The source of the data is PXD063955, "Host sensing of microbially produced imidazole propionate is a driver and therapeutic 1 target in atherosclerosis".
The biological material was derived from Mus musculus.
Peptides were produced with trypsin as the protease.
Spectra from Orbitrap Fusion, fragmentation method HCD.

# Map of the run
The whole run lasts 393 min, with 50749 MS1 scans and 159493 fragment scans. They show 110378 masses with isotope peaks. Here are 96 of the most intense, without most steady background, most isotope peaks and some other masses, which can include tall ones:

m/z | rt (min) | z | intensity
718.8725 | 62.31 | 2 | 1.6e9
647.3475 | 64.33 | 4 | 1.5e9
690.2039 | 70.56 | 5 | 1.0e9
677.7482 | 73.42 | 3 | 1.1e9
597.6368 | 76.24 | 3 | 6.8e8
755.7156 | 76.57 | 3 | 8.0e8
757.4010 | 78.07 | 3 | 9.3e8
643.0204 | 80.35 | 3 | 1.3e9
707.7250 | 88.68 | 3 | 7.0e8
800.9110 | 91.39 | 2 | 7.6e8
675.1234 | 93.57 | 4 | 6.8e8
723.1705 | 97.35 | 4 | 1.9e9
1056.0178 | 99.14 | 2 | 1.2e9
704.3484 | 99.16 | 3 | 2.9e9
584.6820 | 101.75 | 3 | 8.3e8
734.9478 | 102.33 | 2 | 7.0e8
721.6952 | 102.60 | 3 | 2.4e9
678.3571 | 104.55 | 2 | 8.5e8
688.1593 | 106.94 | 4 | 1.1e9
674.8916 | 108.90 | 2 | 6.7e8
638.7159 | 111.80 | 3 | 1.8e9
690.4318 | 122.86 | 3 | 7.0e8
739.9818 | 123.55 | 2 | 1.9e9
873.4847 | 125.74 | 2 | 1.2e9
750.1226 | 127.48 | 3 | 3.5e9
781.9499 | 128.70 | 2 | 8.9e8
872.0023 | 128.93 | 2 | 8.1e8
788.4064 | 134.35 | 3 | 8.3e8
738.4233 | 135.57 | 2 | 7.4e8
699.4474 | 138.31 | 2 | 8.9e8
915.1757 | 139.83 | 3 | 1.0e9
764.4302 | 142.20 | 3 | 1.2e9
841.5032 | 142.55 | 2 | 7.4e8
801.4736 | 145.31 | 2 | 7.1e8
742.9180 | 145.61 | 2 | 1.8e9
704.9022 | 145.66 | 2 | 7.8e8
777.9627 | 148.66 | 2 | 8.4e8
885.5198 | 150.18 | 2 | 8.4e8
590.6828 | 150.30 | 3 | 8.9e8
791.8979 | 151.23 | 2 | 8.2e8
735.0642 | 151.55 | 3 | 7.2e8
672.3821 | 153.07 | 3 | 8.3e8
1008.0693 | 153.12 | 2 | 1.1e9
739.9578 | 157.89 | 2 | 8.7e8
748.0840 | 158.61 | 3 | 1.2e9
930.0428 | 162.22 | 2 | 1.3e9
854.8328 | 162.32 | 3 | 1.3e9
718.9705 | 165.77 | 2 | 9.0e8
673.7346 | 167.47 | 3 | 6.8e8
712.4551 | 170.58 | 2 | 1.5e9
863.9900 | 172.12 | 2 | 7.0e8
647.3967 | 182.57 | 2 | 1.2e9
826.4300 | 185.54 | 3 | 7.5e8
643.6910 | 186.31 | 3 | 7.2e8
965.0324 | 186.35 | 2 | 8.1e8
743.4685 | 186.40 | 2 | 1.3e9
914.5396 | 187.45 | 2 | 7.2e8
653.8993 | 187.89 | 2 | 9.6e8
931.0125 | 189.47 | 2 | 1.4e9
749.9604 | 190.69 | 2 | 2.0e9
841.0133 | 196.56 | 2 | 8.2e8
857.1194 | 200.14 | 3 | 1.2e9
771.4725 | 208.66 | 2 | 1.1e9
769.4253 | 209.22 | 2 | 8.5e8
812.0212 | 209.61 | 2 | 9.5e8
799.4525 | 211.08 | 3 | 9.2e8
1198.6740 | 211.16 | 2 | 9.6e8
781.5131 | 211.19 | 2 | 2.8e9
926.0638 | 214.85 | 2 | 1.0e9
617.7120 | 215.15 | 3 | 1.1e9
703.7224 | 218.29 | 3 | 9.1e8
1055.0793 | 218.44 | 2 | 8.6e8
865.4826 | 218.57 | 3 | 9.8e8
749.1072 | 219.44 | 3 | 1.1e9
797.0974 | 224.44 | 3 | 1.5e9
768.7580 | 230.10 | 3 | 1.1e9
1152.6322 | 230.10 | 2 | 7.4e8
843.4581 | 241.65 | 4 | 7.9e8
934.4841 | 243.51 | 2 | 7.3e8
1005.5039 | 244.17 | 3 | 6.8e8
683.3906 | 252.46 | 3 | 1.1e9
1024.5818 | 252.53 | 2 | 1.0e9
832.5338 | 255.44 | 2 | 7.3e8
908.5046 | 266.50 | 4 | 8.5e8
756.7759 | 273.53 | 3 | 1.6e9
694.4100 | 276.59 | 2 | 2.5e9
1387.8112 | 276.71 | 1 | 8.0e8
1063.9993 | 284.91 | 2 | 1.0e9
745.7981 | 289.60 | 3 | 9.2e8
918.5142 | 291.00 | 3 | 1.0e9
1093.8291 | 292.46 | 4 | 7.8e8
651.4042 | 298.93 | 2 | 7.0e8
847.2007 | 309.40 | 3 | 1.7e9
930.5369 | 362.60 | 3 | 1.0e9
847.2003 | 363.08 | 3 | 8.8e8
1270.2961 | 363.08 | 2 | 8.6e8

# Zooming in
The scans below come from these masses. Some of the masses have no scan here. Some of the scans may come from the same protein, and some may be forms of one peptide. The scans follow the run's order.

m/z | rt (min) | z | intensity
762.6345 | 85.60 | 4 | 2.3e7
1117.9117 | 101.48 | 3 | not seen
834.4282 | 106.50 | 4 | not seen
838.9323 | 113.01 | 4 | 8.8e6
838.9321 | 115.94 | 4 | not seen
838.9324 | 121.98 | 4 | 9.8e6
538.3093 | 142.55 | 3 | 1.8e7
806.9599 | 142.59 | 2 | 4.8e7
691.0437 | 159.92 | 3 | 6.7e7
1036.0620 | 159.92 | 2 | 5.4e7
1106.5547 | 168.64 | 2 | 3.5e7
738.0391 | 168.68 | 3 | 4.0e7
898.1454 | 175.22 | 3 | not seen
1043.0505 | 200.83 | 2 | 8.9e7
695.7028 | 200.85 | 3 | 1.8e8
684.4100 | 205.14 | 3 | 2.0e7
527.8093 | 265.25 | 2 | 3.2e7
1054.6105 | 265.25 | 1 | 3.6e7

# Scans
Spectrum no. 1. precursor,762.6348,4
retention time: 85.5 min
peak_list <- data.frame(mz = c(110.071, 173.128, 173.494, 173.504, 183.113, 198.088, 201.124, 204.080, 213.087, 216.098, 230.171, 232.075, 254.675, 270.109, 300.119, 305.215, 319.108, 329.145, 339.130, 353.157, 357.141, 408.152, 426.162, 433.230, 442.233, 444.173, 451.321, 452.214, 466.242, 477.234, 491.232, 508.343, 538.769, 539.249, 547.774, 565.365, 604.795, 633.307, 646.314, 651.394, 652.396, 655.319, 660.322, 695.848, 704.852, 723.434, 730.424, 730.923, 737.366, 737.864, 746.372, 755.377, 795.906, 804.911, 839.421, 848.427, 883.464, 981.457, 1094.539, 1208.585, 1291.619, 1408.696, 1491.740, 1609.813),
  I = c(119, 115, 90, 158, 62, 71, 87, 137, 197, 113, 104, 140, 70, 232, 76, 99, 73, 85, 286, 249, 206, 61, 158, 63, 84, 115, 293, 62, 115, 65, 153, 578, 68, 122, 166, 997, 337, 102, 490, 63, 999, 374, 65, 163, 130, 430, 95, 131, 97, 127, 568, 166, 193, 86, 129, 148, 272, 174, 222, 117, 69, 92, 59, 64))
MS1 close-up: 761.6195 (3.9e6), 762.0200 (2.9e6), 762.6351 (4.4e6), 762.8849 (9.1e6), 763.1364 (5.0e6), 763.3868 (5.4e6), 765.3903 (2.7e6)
Ranking: {"TNHIGHTGYLNTVTVSPDGSLC[+57.0215]ASGGK[+304.2071]": "99%"}
Fragment annotation: 451.32 = y1 | 508.34 = y2 | 254.68 = y2++ | 565.37 = y3 | 652.40 = y4 | 723.43 = y5 | 883.46 = y6 | 442.23 = y6++ | 216.10 = b2 | 353.16 = b3 | 466.24 = b4 | 660.32 = b6 | 981.46 = b9 | 491.23 = b9++ | 1094.54 = b10 | 547.77 = b10++ | 1208.59 = b11 | 604.80 = b11++ | 655.32 = b12++ | 1408.70 = b13 | 704.85 = b13++ | 755.38 = b14++ | 804.91 = b15++ | 848.43 = b16++ | 433.23 = y6-H2O++ | 198.09 = b2-H2O | 538.77 = b10-H2O++ | 1291.62 = b12-H2O | 646.31 = b12-H2O++ | 695.85 = b13-H2O++ | 1491.74 = b14-H2O | 746.37 = b14-H2O++ | 795.91 = b15-H2O++ | 839.42 = b16-H2O++ | 173.13 = int TV-CO | 183.11 = int TV-H2O | 201.12 = int TV | 204.08 = int C[+57.0215]A-CO | 213.09 = int PD | 232.08 = int C[+57.0215]A | 270.11 = int PDG | 300.12 = int SPD | 319.11 = int C[+57.0215]AS | 357.14 = int SPDG | 110.07 = imm(H) | 305.22 = intact tag

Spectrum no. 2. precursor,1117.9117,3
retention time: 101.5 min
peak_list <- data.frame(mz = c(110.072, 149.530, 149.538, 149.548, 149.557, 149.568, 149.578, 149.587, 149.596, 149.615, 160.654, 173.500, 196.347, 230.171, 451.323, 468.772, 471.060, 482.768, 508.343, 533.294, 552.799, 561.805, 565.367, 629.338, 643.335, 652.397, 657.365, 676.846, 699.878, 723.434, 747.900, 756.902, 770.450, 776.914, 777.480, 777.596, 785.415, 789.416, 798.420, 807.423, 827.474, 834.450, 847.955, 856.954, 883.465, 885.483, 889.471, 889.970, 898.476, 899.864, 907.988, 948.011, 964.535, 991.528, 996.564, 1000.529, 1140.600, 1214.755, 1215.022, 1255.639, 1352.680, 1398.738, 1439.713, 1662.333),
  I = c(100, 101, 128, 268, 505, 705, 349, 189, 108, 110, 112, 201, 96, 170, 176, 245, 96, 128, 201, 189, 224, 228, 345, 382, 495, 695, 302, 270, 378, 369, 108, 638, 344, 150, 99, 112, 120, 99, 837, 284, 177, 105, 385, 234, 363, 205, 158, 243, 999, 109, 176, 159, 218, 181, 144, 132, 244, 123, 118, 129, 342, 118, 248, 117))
Against scan 1, the neutral mass is about 304.20 Da heavier. Recurring here: scan 1's y1, y2, y3, y4, y5 and y6. Shifted by that mass, divided by the ion's charge: scan 1's b3 to 657.37, b4 to 770.45, b6 to 964.54, b9++ to 643.34, b10 to 1398.74.
Ranking: {"[+304.2071]-TNHIGHTGYLNTVTVSPDGSLC[+57.0215]ASGGK[+304.2071]": "99%"}
Fragment annotation: 451.32 = y1 | 508.34 = y2 | 565.37 = y3 | 652.40 = y4 | 723.43 = y5 | 883.47 = y6 | 996.56 = y7 | 1140.60 = y9 | 1255.64 = y10 | 1352.68 = y11 | 676.85 = y11++ | 1439.71 = y12 | 657.37 = b3 | 770.45 = b4 | 827.47 = b5 | 964.54 = b6 | 482.77 = b6++ | 533.29 = b7++ | 561.81 = b8++ | 643.34 = b9++ | 1398.74 = b10 | 699.88 = b10++ | 756.90 = b11++ | 807.42 = b12++ | 856.95 = b13++ | 1000.53 = b16++ | 552.80 = b8-H2O++ | 747.90 = b11-H2O++ | 798.42 = b12-H2O++ | 847.96 = b13-H2O++ | 898.48 = b14-H2O++ | 948.01 = b15-H2O++ | 991.53 = b16-H2O++ | 110.07 = imm(H)

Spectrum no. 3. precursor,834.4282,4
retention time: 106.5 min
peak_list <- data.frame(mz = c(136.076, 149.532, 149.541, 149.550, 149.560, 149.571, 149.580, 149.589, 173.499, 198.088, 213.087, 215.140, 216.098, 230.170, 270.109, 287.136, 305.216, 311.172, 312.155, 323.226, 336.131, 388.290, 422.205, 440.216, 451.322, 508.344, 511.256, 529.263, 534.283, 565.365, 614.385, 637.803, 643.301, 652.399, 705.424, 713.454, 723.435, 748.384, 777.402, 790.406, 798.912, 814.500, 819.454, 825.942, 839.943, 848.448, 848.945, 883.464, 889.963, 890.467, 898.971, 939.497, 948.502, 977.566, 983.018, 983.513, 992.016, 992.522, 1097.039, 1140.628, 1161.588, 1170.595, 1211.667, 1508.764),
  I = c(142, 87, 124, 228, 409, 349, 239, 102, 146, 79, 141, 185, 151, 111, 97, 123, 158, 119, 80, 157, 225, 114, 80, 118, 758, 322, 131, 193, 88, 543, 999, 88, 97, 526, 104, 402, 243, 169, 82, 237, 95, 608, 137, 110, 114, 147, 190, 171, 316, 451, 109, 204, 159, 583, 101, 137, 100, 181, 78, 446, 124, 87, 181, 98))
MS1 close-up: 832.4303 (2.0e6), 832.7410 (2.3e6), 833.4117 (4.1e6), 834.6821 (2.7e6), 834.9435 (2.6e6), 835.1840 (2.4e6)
Ranking: {"[+304.2071]-TNHIGHTGYLN[-17.0265]TVTVSPDGSLC[+57.0215]ASGGK[+304.2071]": "20%", "[+304.2071]-TN[-17.0265]HIGHTGYLNTVTVSPDGSLC[+57.0215]ASGGK[+304.2071]": "15%"}
Same sequence; the site is what is uncertain.
Fragment annotation, taking the likeliest candidate: 451.32 = y1 | 508.34 = y2 | 565.37 = y3 | 652.40 = y4 | 723.44 = y5 | 883.46 = y6 | 748.38 = b11++ | 798.91 = b12++ | 848.45 = b13++ | 898.97 = b14++ | 948.50 = b15++ | 992.02 = b16++ | 705.42 = y5-H2O | 790.41 = b12-NH3++ | 889.96 = b14-H2O++ | 939.50 = b15-H2O++ | 983.02 = b16-H2O++ | 983.51 = b16-NH3++ | 198.09 = int ASG-H2O | 216.10 = int ASG | 270.11 = int PDG | 312.16 = int LN[-17.0265]T | 136.08 = imm(Y) | 305.22 = intact tag | 848.95 = b13++ iso1 | 890.47 = b14-H2O++ iso1 | 992.52 = b16++ iso1

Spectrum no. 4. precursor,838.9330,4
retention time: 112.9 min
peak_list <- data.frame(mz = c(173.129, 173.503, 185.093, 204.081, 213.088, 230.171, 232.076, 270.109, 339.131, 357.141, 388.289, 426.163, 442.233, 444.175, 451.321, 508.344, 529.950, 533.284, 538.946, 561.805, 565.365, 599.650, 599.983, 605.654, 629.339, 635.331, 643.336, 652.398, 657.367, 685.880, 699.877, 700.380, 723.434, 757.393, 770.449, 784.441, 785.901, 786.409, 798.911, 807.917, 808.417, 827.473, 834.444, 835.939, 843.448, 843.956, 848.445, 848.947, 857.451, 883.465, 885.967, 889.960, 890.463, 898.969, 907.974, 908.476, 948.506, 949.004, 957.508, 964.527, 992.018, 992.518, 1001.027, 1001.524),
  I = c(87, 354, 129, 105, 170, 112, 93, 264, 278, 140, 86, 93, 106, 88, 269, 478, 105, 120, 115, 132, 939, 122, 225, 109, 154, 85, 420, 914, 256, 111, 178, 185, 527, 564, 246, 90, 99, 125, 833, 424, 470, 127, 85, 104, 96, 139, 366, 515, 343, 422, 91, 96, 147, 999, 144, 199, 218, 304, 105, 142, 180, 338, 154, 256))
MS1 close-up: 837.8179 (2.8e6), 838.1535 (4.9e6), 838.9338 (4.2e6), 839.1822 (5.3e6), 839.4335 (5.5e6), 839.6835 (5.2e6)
Relative to scan 2, this peptide measures about 0.99 Da heavier. Shared peaks include scan 2's b9++, b10++, y1, y2, y3, y4, y5 and y6. Moved by the same mass, divided by the ion's charge: scan 2's b11++ to 757.39, b12++ to 807.92, b13++ to 857.45, b16++ to 1001.03.
Ranking: {"[+304.2071]-TNHIGHTGYLN[+0.9840]TVTVSPDGSLC[+57.0215]ASGGK[+304.2071]": "98%"}
Fragment annotation: 451.32 = y1 | 508.34 = y2 | 565.37 = y3 | 652.40 = y4 | 723.43 = y5 | 883.47 = y6 | 442.23 = y6++ | 657.37 = b3 | 770.45 = b4 | 827.47 = b5 | 964.53 = b6 | 561.81 = b8++ | 643.34 = b9++ | 699.88 = b10++ | 757.39 = b11++ | 807.92 = b12++ | 538.95 = b12+++ | 857.45 = b13++ | 907.97 = b14++ | 605.65 = b14+++ | 957.51 = b15++ | 1001.03 = b16++ | 798.91 = b12-H2O++ | 848.45 = b13-H2O++ | 898.97 = b14-H2O++ | 948.51 = b15-H2O++ | 949.00 = b15-NH3++ | 992.02 = b16-H2O++ | 992.52 = b16-NH3++ | 185.09 = int SP | 204.08 = int C[+57.0215]A-CO | 213.09 = int PD | 232.08 = int C[+57.0215]A | 270.11 = int PDG | 357.14 = int SPDG | 700.38 = b10++ iso1 | 808.42 = b12++ iso1 | 848.95 = b13-H2O++ iso1 | 908.48 = b14++ iso1 | 1001.52 = b16++ iso1

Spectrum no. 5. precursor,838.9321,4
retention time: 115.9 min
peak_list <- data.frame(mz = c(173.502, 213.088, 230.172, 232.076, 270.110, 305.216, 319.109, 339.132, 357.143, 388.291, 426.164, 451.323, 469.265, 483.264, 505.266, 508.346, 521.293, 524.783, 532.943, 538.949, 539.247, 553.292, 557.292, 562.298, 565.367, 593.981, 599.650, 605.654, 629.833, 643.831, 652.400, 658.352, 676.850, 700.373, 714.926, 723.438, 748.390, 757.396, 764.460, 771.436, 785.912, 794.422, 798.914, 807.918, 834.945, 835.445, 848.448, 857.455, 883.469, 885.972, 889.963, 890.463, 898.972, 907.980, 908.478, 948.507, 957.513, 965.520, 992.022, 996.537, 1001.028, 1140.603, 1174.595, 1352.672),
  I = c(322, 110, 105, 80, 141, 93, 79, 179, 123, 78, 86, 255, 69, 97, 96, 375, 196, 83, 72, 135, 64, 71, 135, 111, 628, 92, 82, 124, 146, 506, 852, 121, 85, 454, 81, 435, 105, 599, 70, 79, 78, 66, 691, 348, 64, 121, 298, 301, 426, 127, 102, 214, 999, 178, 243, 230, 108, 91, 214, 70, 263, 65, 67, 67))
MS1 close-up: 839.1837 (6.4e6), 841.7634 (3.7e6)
Same precursor as scan 4, but 3 min later. A modification may sit on another residue here, which would move the fragments between the two sites. Recurring here: scan 4's b15++, b16++, y1, y2, y3, y4, y5 and y6.
Ranking: {"[+304.2071]-TN[+0.9840]HIGHTGYLNTVTVSPDGSLC[+57.0215]ASGGK[+304.2071]": "98%"}
Fragment annotation: 451.32 = y1 | 508.35 = y2 | 565.37 = y3 | 652.40 = y4 | 723.44 = y5 | 883.47 = y6 | 1140.60 = y9 | 676.85 = y11++ | 521.29 = b2 | 658.35 = b3 | 771.44 = b4 | 965.52 = b6 | 483.26 = b6++ | 562.30 = b8++ | 643.83 = b9++ | 700.37 = b10++ | 757.40 = b11++ | 505.27 = b11+++ | 807.92 = b12++ | 538.95 = b12+++ | 857.46 = b13++ | 907.98 = b14++ | 605.65 = b14+++ | 957.51 = b15++ | 1001.03 = b16++ | 524.78 = b7-H2O++ | 553.29 = b8-H2O++ | 748.39 = b11-H2O++ | 798.91 = b12-H2O++ | 848.45 = b13-H2O++ | 898.97 = b14-H2O++ | 948.51 = b15-H2O++ | 992.02 = b16-H2O++ | 213.09 = int PD | 232.08 = int C[+57.0215]A | 270.11 = int PDG | 319.11 = int C[+57.0215]AS | 357.14 = int SPDG | 305.22 = intact tag | 908.48 = b14++ iso1

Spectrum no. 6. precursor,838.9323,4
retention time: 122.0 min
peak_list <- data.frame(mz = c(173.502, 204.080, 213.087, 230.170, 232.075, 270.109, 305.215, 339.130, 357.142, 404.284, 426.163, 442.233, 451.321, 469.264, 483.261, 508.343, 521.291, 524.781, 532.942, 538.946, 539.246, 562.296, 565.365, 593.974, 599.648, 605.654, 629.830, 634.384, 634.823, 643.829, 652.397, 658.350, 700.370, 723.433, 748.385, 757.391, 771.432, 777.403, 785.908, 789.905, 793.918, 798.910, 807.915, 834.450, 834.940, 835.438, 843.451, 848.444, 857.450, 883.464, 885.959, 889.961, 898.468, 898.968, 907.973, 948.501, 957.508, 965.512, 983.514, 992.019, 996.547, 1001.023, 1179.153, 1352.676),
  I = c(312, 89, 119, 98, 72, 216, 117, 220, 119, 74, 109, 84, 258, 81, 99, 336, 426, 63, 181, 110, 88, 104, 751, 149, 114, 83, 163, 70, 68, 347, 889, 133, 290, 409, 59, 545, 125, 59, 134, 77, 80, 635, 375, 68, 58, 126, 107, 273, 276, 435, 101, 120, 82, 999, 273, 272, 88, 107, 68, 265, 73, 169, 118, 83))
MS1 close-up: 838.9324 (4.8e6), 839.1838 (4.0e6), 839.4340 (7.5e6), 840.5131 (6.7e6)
Same precursor as scan 5, but 6 min later. The peaks in common include scan 5's b15++, b16++, y1, y2, y3, y4, y5 and y6.
Ranking: {"[+304.2071]-TN[+0.9840]HIGHTGYLNTVTVSPDGSLC[+57.0215]ASGGK[+304.2071]": "98%"}
Fragment annotation: 451.32 = y1 | 508.34 = y2 | 565.37 = y3 | 652.40 = y4 | 723.43 = y5 | 883.46 = y6 | 442.23 = y6++ | 996.55 = y7 | 1352.68 = y11 | 521.29 = b2 | 658.35 = b3 | 771.43 = b4 | 965.51 = b6 | 483.26 = b6++ | 562.30 = b8++ | 643.83 = b9++ | 700.37 = b10++ | 757.39 = b11++ | 807.92 = b12++ | 538.95 = b12+++ | 857.45 = b13++ | 907.97 = b14++ | 605.65 = b14+++ | 957.51 = b15++ | 1001.02 = b16++ | 634.38 = y4-H2O | 524.78 = b7-H2O++ | 634.82 = b9-H2O++ | 748.39 = b11-H2O++ | 798.91 = b12-H2O++ | 848.44 = b13-H2O++ | 898.97 = b14-H2O++ | 992.02 = b16-H2O++ | 204.08 = int C[+57.0215]A-CO | 213.09 = int PD | 232.08 = int C[+57.0215]A | 270.11 = int PDG | 357.14 = int SPDG | 305.22 = intact tag

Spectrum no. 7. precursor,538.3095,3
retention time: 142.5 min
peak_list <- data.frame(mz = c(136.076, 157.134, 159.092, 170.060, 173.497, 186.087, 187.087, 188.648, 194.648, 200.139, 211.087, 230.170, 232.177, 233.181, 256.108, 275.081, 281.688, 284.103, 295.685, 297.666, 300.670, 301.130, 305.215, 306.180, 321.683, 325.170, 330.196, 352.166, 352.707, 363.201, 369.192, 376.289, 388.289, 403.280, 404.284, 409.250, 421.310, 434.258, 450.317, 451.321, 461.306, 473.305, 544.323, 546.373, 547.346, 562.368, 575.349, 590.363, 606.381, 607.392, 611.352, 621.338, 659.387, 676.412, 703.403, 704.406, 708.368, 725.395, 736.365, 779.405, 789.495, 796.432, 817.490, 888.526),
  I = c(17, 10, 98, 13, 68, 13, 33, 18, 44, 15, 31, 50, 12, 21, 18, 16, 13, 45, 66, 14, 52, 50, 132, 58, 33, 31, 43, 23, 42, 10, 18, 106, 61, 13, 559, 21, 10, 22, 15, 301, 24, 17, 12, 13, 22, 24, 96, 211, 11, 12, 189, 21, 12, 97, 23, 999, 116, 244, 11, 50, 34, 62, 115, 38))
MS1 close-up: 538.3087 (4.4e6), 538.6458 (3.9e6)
Ranking: {"[+304.2071]-VWNLANC[+57.0215]K[+304.2071]": "99%"}
Fragment annotation: 451.32 = y1 | 611.35 = y2 | 306.18 = y2++ | 725.40 = y3 | 363.20 = y3++ | 796.43 = y4 | 404.28 = b1 | 590.36 = b2 | 704.41 = b3 | 817.49 = b4 | 888.53 = b5 | 297.67 = y2-NH3++ | 708.37 = y3-NH3 | 779.41 = y4-NH3 | 376.29 = a1 | 562.37 = a2 | 676.41 = a3 | 789.50 = a4 | 186.09 = int AN | 275.08 = int NC[+57.0215] | 301.13 = int WN | 159.09 = imm(W) | 305.22 = intact tag

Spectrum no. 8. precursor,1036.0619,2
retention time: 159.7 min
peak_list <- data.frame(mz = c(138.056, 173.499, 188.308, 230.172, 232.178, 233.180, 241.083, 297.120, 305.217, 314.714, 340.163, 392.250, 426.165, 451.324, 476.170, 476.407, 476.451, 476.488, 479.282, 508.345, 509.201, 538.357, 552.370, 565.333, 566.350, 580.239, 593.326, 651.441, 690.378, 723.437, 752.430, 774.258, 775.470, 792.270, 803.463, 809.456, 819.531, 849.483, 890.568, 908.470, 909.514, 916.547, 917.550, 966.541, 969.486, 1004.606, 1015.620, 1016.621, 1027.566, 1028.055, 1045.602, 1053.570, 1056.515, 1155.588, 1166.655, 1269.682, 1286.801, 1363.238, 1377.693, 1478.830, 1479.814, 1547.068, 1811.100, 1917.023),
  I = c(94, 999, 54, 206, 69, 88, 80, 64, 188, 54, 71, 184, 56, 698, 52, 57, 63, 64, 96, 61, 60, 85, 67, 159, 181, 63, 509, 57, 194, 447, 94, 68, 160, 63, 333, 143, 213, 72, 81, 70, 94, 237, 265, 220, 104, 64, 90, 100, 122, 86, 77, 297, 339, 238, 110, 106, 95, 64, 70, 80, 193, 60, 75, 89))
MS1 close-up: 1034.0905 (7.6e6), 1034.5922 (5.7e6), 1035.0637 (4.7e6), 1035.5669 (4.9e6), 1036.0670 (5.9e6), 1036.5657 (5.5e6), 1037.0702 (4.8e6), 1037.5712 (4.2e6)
Ranking: {"[+304.2071]-SSNPIIVSC[+57.0215]GWDK[+304.2071]": "99%"}
Fragment annotation: 451.32 = y1 | 566.35 = y2 | 752.43 = y3 | 809.46 = y4 | 969.49 = y5 | 1056.52 = y6 | 1155.59 = y7 | 392.25 = b1 | 479.28 = b2 | 593.33 = b3 | 690.38 = b4 | 803.46 = b5 | 916.55 = b6 | 1015.62 = b7 | 565.33 = a3 | 775.47 = a5 | 1027.57 = p-NH3++ | 305.22 = intact tag | 917.55 = b6 iso1 | 1016.62 = b7 iso1

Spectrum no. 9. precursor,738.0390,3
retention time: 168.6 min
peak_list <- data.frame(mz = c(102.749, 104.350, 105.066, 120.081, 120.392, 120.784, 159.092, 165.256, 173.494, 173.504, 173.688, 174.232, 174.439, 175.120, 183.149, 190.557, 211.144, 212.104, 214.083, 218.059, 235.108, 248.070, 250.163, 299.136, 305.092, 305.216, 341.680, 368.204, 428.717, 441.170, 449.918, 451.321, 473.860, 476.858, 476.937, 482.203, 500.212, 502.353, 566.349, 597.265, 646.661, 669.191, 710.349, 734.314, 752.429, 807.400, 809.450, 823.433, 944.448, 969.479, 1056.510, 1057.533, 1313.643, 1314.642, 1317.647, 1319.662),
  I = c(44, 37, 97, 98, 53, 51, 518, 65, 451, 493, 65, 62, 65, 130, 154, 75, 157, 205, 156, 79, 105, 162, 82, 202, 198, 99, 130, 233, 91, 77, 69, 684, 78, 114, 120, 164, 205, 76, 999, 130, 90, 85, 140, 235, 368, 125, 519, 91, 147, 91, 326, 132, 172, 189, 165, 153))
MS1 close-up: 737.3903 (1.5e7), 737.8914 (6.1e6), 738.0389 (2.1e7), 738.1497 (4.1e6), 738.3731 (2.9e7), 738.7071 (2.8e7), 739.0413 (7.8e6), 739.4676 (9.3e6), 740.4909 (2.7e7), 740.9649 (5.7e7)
Against scan 8, this peptide measures about 140.99 Da heavier. Recurring here: that scan's y1, y2, y3, y4, y5 and y6. Shifted by that mass: that scan's b3 to 734.31 (b7 here), b5 to 944.45 (b9 here), b6 to 1057.53 (b10 here).
Ranking: {"FSPNSSNPIIVSC[+57.0215]GWDK[+304.2071]": "99%"}
Fragment annotation: 451.32 = y1 | 566.35 = y2 | 752.43 = y3 | 809.45 = y4 | 969.48 = y5 | 1056.51 = y6 | 235.11 = b2 | 734.31 = b7 | 944.45 = b9 | 1057.53 = b10 | 368.20 = y3-NH3++ | 183.15 = int PI-CO | 211.14 = int PI | 212.10 = int PN | 218.06 = int C[+57.0215]G | 248.07 = int SC[+57.0215] | 299.14 = int SPN | 305.09 = int SC[+57.0215]G | 500.21 = int PNSSN | 597.27 = int PNSSNP | 120.08 = imm(F) | 159.09 = imm(W) | 305.22 = intact tag

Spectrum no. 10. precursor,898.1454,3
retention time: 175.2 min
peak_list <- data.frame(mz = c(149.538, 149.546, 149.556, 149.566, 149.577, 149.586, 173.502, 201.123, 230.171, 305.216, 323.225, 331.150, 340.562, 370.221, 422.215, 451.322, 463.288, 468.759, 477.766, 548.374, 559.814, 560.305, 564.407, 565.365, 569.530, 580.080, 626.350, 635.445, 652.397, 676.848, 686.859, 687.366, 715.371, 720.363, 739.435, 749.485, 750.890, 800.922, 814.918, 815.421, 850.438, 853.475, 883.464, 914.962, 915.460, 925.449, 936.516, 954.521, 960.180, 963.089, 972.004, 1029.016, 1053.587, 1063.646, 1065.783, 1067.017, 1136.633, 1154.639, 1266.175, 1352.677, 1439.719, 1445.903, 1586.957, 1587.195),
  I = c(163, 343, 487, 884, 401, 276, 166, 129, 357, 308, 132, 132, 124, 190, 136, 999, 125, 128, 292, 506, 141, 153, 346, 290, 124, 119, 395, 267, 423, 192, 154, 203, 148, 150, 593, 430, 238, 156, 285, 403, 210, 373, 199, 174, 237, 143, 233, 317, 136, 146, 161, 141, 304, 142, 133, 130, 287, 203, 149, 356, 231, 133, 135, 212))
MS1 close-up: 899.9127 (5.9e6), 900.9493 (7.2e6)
Relative to scan 1, this peptide measures about 355.10 Da lighter. The peaks in common include scan 1's y1, y3, y4 and y6. Moved by the same mass: that scan's b9 to 626.35 (b3 here), b10 to 739.44 (b4 here), b11 to 853.48 (b5 here), b13 to 1053.59 (b7 here).
Ranking: {"[+304.2071]-TGYLNTVTVSPDGSLC[+57.0215]ASGGK[+304.2071]": "99%"}
Fragment annotation: 451.32 = y1 | 565.37 = y3 | 652.40 = y4 | 883.46 = y6 | 1352.68 = y11 | 676.85 = y11++ | 1439.72 = y12 | 720.36 = y12++ | 463.29 = b2 | 626.35 = b3 | 739.44 = b4 | 853.48 = b5 | 954.52 = b6 | 1053.59 = b7 | 1154.64 = b8 | 936.52 = b6-H2O | 1136.63 = b8-H2O | 305.22 = intact tag

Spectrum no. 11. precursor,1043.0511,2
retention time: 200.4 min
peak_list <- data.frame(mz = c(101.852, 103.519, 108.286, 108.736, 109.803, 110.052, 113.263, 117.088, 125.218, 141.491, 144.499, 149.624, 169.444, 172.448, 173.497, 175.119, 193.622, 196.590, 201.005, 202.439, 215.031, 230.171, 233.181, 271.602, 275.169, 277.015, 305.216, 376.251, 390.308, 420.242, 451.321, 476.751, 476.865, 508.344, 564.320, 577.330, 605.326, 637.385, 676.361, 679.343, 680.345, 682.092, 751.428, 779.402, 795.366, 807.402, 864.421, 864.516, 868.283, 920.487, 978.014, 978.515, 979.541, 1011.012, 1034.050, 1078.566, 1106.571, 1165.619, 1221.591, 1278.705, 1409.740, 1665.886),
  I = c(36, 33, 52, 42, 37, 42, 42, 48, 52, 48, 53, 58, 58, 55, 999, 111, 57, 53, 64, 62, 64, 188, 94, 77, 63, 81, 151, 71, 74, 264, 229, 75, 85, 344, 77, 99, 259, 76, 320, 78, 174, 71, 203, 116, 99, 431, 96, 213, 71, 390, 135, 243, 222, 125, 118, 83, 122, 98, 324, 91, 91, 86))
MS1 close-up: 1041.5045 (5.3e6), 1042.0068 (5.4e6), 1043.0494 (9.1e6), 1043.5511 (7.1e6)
Ranking: {"[+304.2071]-DGQAMLWDLNEGK[+304.2071]": "99%"}
Fragment annotation: 451.32 = y1 | 508.34 = y2 | 637.39 = y3 | 751.43 = y4 | 864.52 = y5 | 979.54 = y6 | 1165.62 = y7 | 1278.71 = y8 | 1409.74 = y9 | 420.24 = b1 | 605.33 = b3 | 676.36 = b4 | 807.40 = b5 | 920.49 = b6 | 1106.57 = b7 | 1221.59 = b8 | 577.33 = a3 | 779.40 = a5 | 1078.57 = a7 | 1034.05 = p-H2O++ | 305.22 = intact tag

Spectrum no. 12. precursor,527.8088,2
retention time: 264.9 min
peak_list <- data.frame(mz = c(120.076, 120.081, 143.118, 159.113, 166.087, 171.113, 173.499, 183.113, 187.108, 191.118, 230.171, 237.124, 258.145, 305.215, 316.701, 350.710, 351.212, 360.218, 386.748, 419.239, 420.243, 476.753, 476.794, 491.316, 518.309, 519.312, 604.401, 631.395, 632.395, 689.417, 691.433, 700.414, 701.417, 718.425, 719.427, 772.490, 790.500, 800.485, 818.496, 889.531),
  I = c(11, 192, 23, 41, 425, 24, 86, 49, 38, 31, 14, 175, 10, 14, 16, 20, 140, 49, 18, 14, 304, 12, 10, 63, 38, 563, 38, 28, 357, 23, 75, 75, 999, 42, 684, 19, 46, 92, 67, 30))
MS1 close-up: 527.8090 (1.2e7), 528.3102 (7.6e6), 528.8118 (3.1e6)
Ranking: {"[+304.2071]-DVLSVAF": "99%"}
Fragment annotation: 166.09 = y1 | 237.12 = y2 | 420.24 = b1 | 519.31 = b2 | 632.40 = b3 | 719.43 = b4 | 818.50 = b5 | 889.53 = b6 | 701.42 = b4-H2O | 800.49 = b5-H2O | 491.32 = a2 | 604.40 = a3 | 691.43 = a4 | 790.50 = a5 | 143.12 = int VA-CO | 159.11 = int SV-CO | 171.11 = int VA | 187.11 = int SV | 258.15 = int SVA | 120.08 = imm(F) | 305.22 = intact tag

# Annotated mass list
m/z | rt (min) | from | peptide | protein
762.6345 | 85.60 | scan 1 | TNHIGHTGYLNTVTVSPDGSLC[+57.0215]ASGGK[+304.2071] | Rack1
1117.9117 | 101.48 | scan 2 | [+304.2071]-TNHIGHTGYLNTVTVSPDGSLC[+57.0215]ASGGK[+304.2071] | Rack1
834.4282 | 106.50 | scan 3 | [+304.2071]-TNHIGHTGYLN[-17.0265]TVTVSPDGSLC[+57.0215]ASGGK[+304.2071] (only a guess) | Rack1, if the peptide is right
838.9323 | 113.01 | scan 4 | [+304.2071]-TNHIGHTGYLN[+0.9840]TVTVSPDGSLC[+57.0215]ASGGK[+304.2071] | Rack1
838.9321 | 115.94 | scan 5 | [+304.2071]-TN[+0.9840]HIGHTGYLNTVTVSPDGSLC[+57.0215]ASGGK[+304.2071] | Rack1
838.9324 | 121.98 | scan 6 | [+304.2071]-TN[+0.9840]HIGHTGYLNTVTVSPDGSLC[+57.0215]ASGGK[+304.2071] | Rack1
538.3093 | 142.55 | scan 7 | [+304.2071]-VWNLANC[+57.0215]K[+304.2071] | Rack1
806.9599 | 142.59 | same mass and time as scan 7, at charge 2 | [+304.2071]-VWNLANC[+57.0215]K[+304.2071] | Rack1
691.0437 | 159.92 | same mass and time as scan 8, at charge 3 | [+304.2071]-SSNPIIVSC[+57.0215]GWDK[+304.2071] | Rack1
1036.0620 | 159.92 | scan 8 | [+304.2071]-SSNPIIVSC[+57.0215]GWDK[+304.2071] | Rack1
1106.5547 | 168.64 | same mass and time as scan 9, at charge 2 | FSPNSSNPIIVSC[+57.0215]GWDK[+304.2071] | Rack1
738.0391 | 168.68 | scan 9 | FSPNSSNPIIVSC[+57.0215]GWDK[+304.2071] | Rack1
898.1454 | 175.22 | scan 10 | [+304.2071]-TGYLNTVTVSPDGSLC[+57.0215]ASGGK[+304.2071] | Rack1
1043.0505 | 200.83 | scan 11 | [+304.2071]-DGQAMLWDLNEGK[+304.2071] | Rack1
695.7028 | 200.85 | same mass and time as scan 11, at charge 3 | [+304.2071]-DGQAMLWDLNEGK[+304.2071] | Rack1
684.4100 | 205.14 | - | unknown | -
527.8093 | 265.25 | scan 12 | [+304.2071]-DVLSVAF | Rack1
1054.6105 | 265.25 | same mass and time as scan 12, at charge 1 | [+304.2071]-DVLSVAF | Rack1

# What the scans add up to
- Scans 1, 2, 4, 5, 6, 7, 8, 9, 10, 11 and 12: 7 peptides of Small ribosomal subunit protein RACK1 (Rack1, P68040). These scans cover residues 107-113, 156-172, 176-183 and 186-225 of its 317 residues. Scan 3 may belong here too.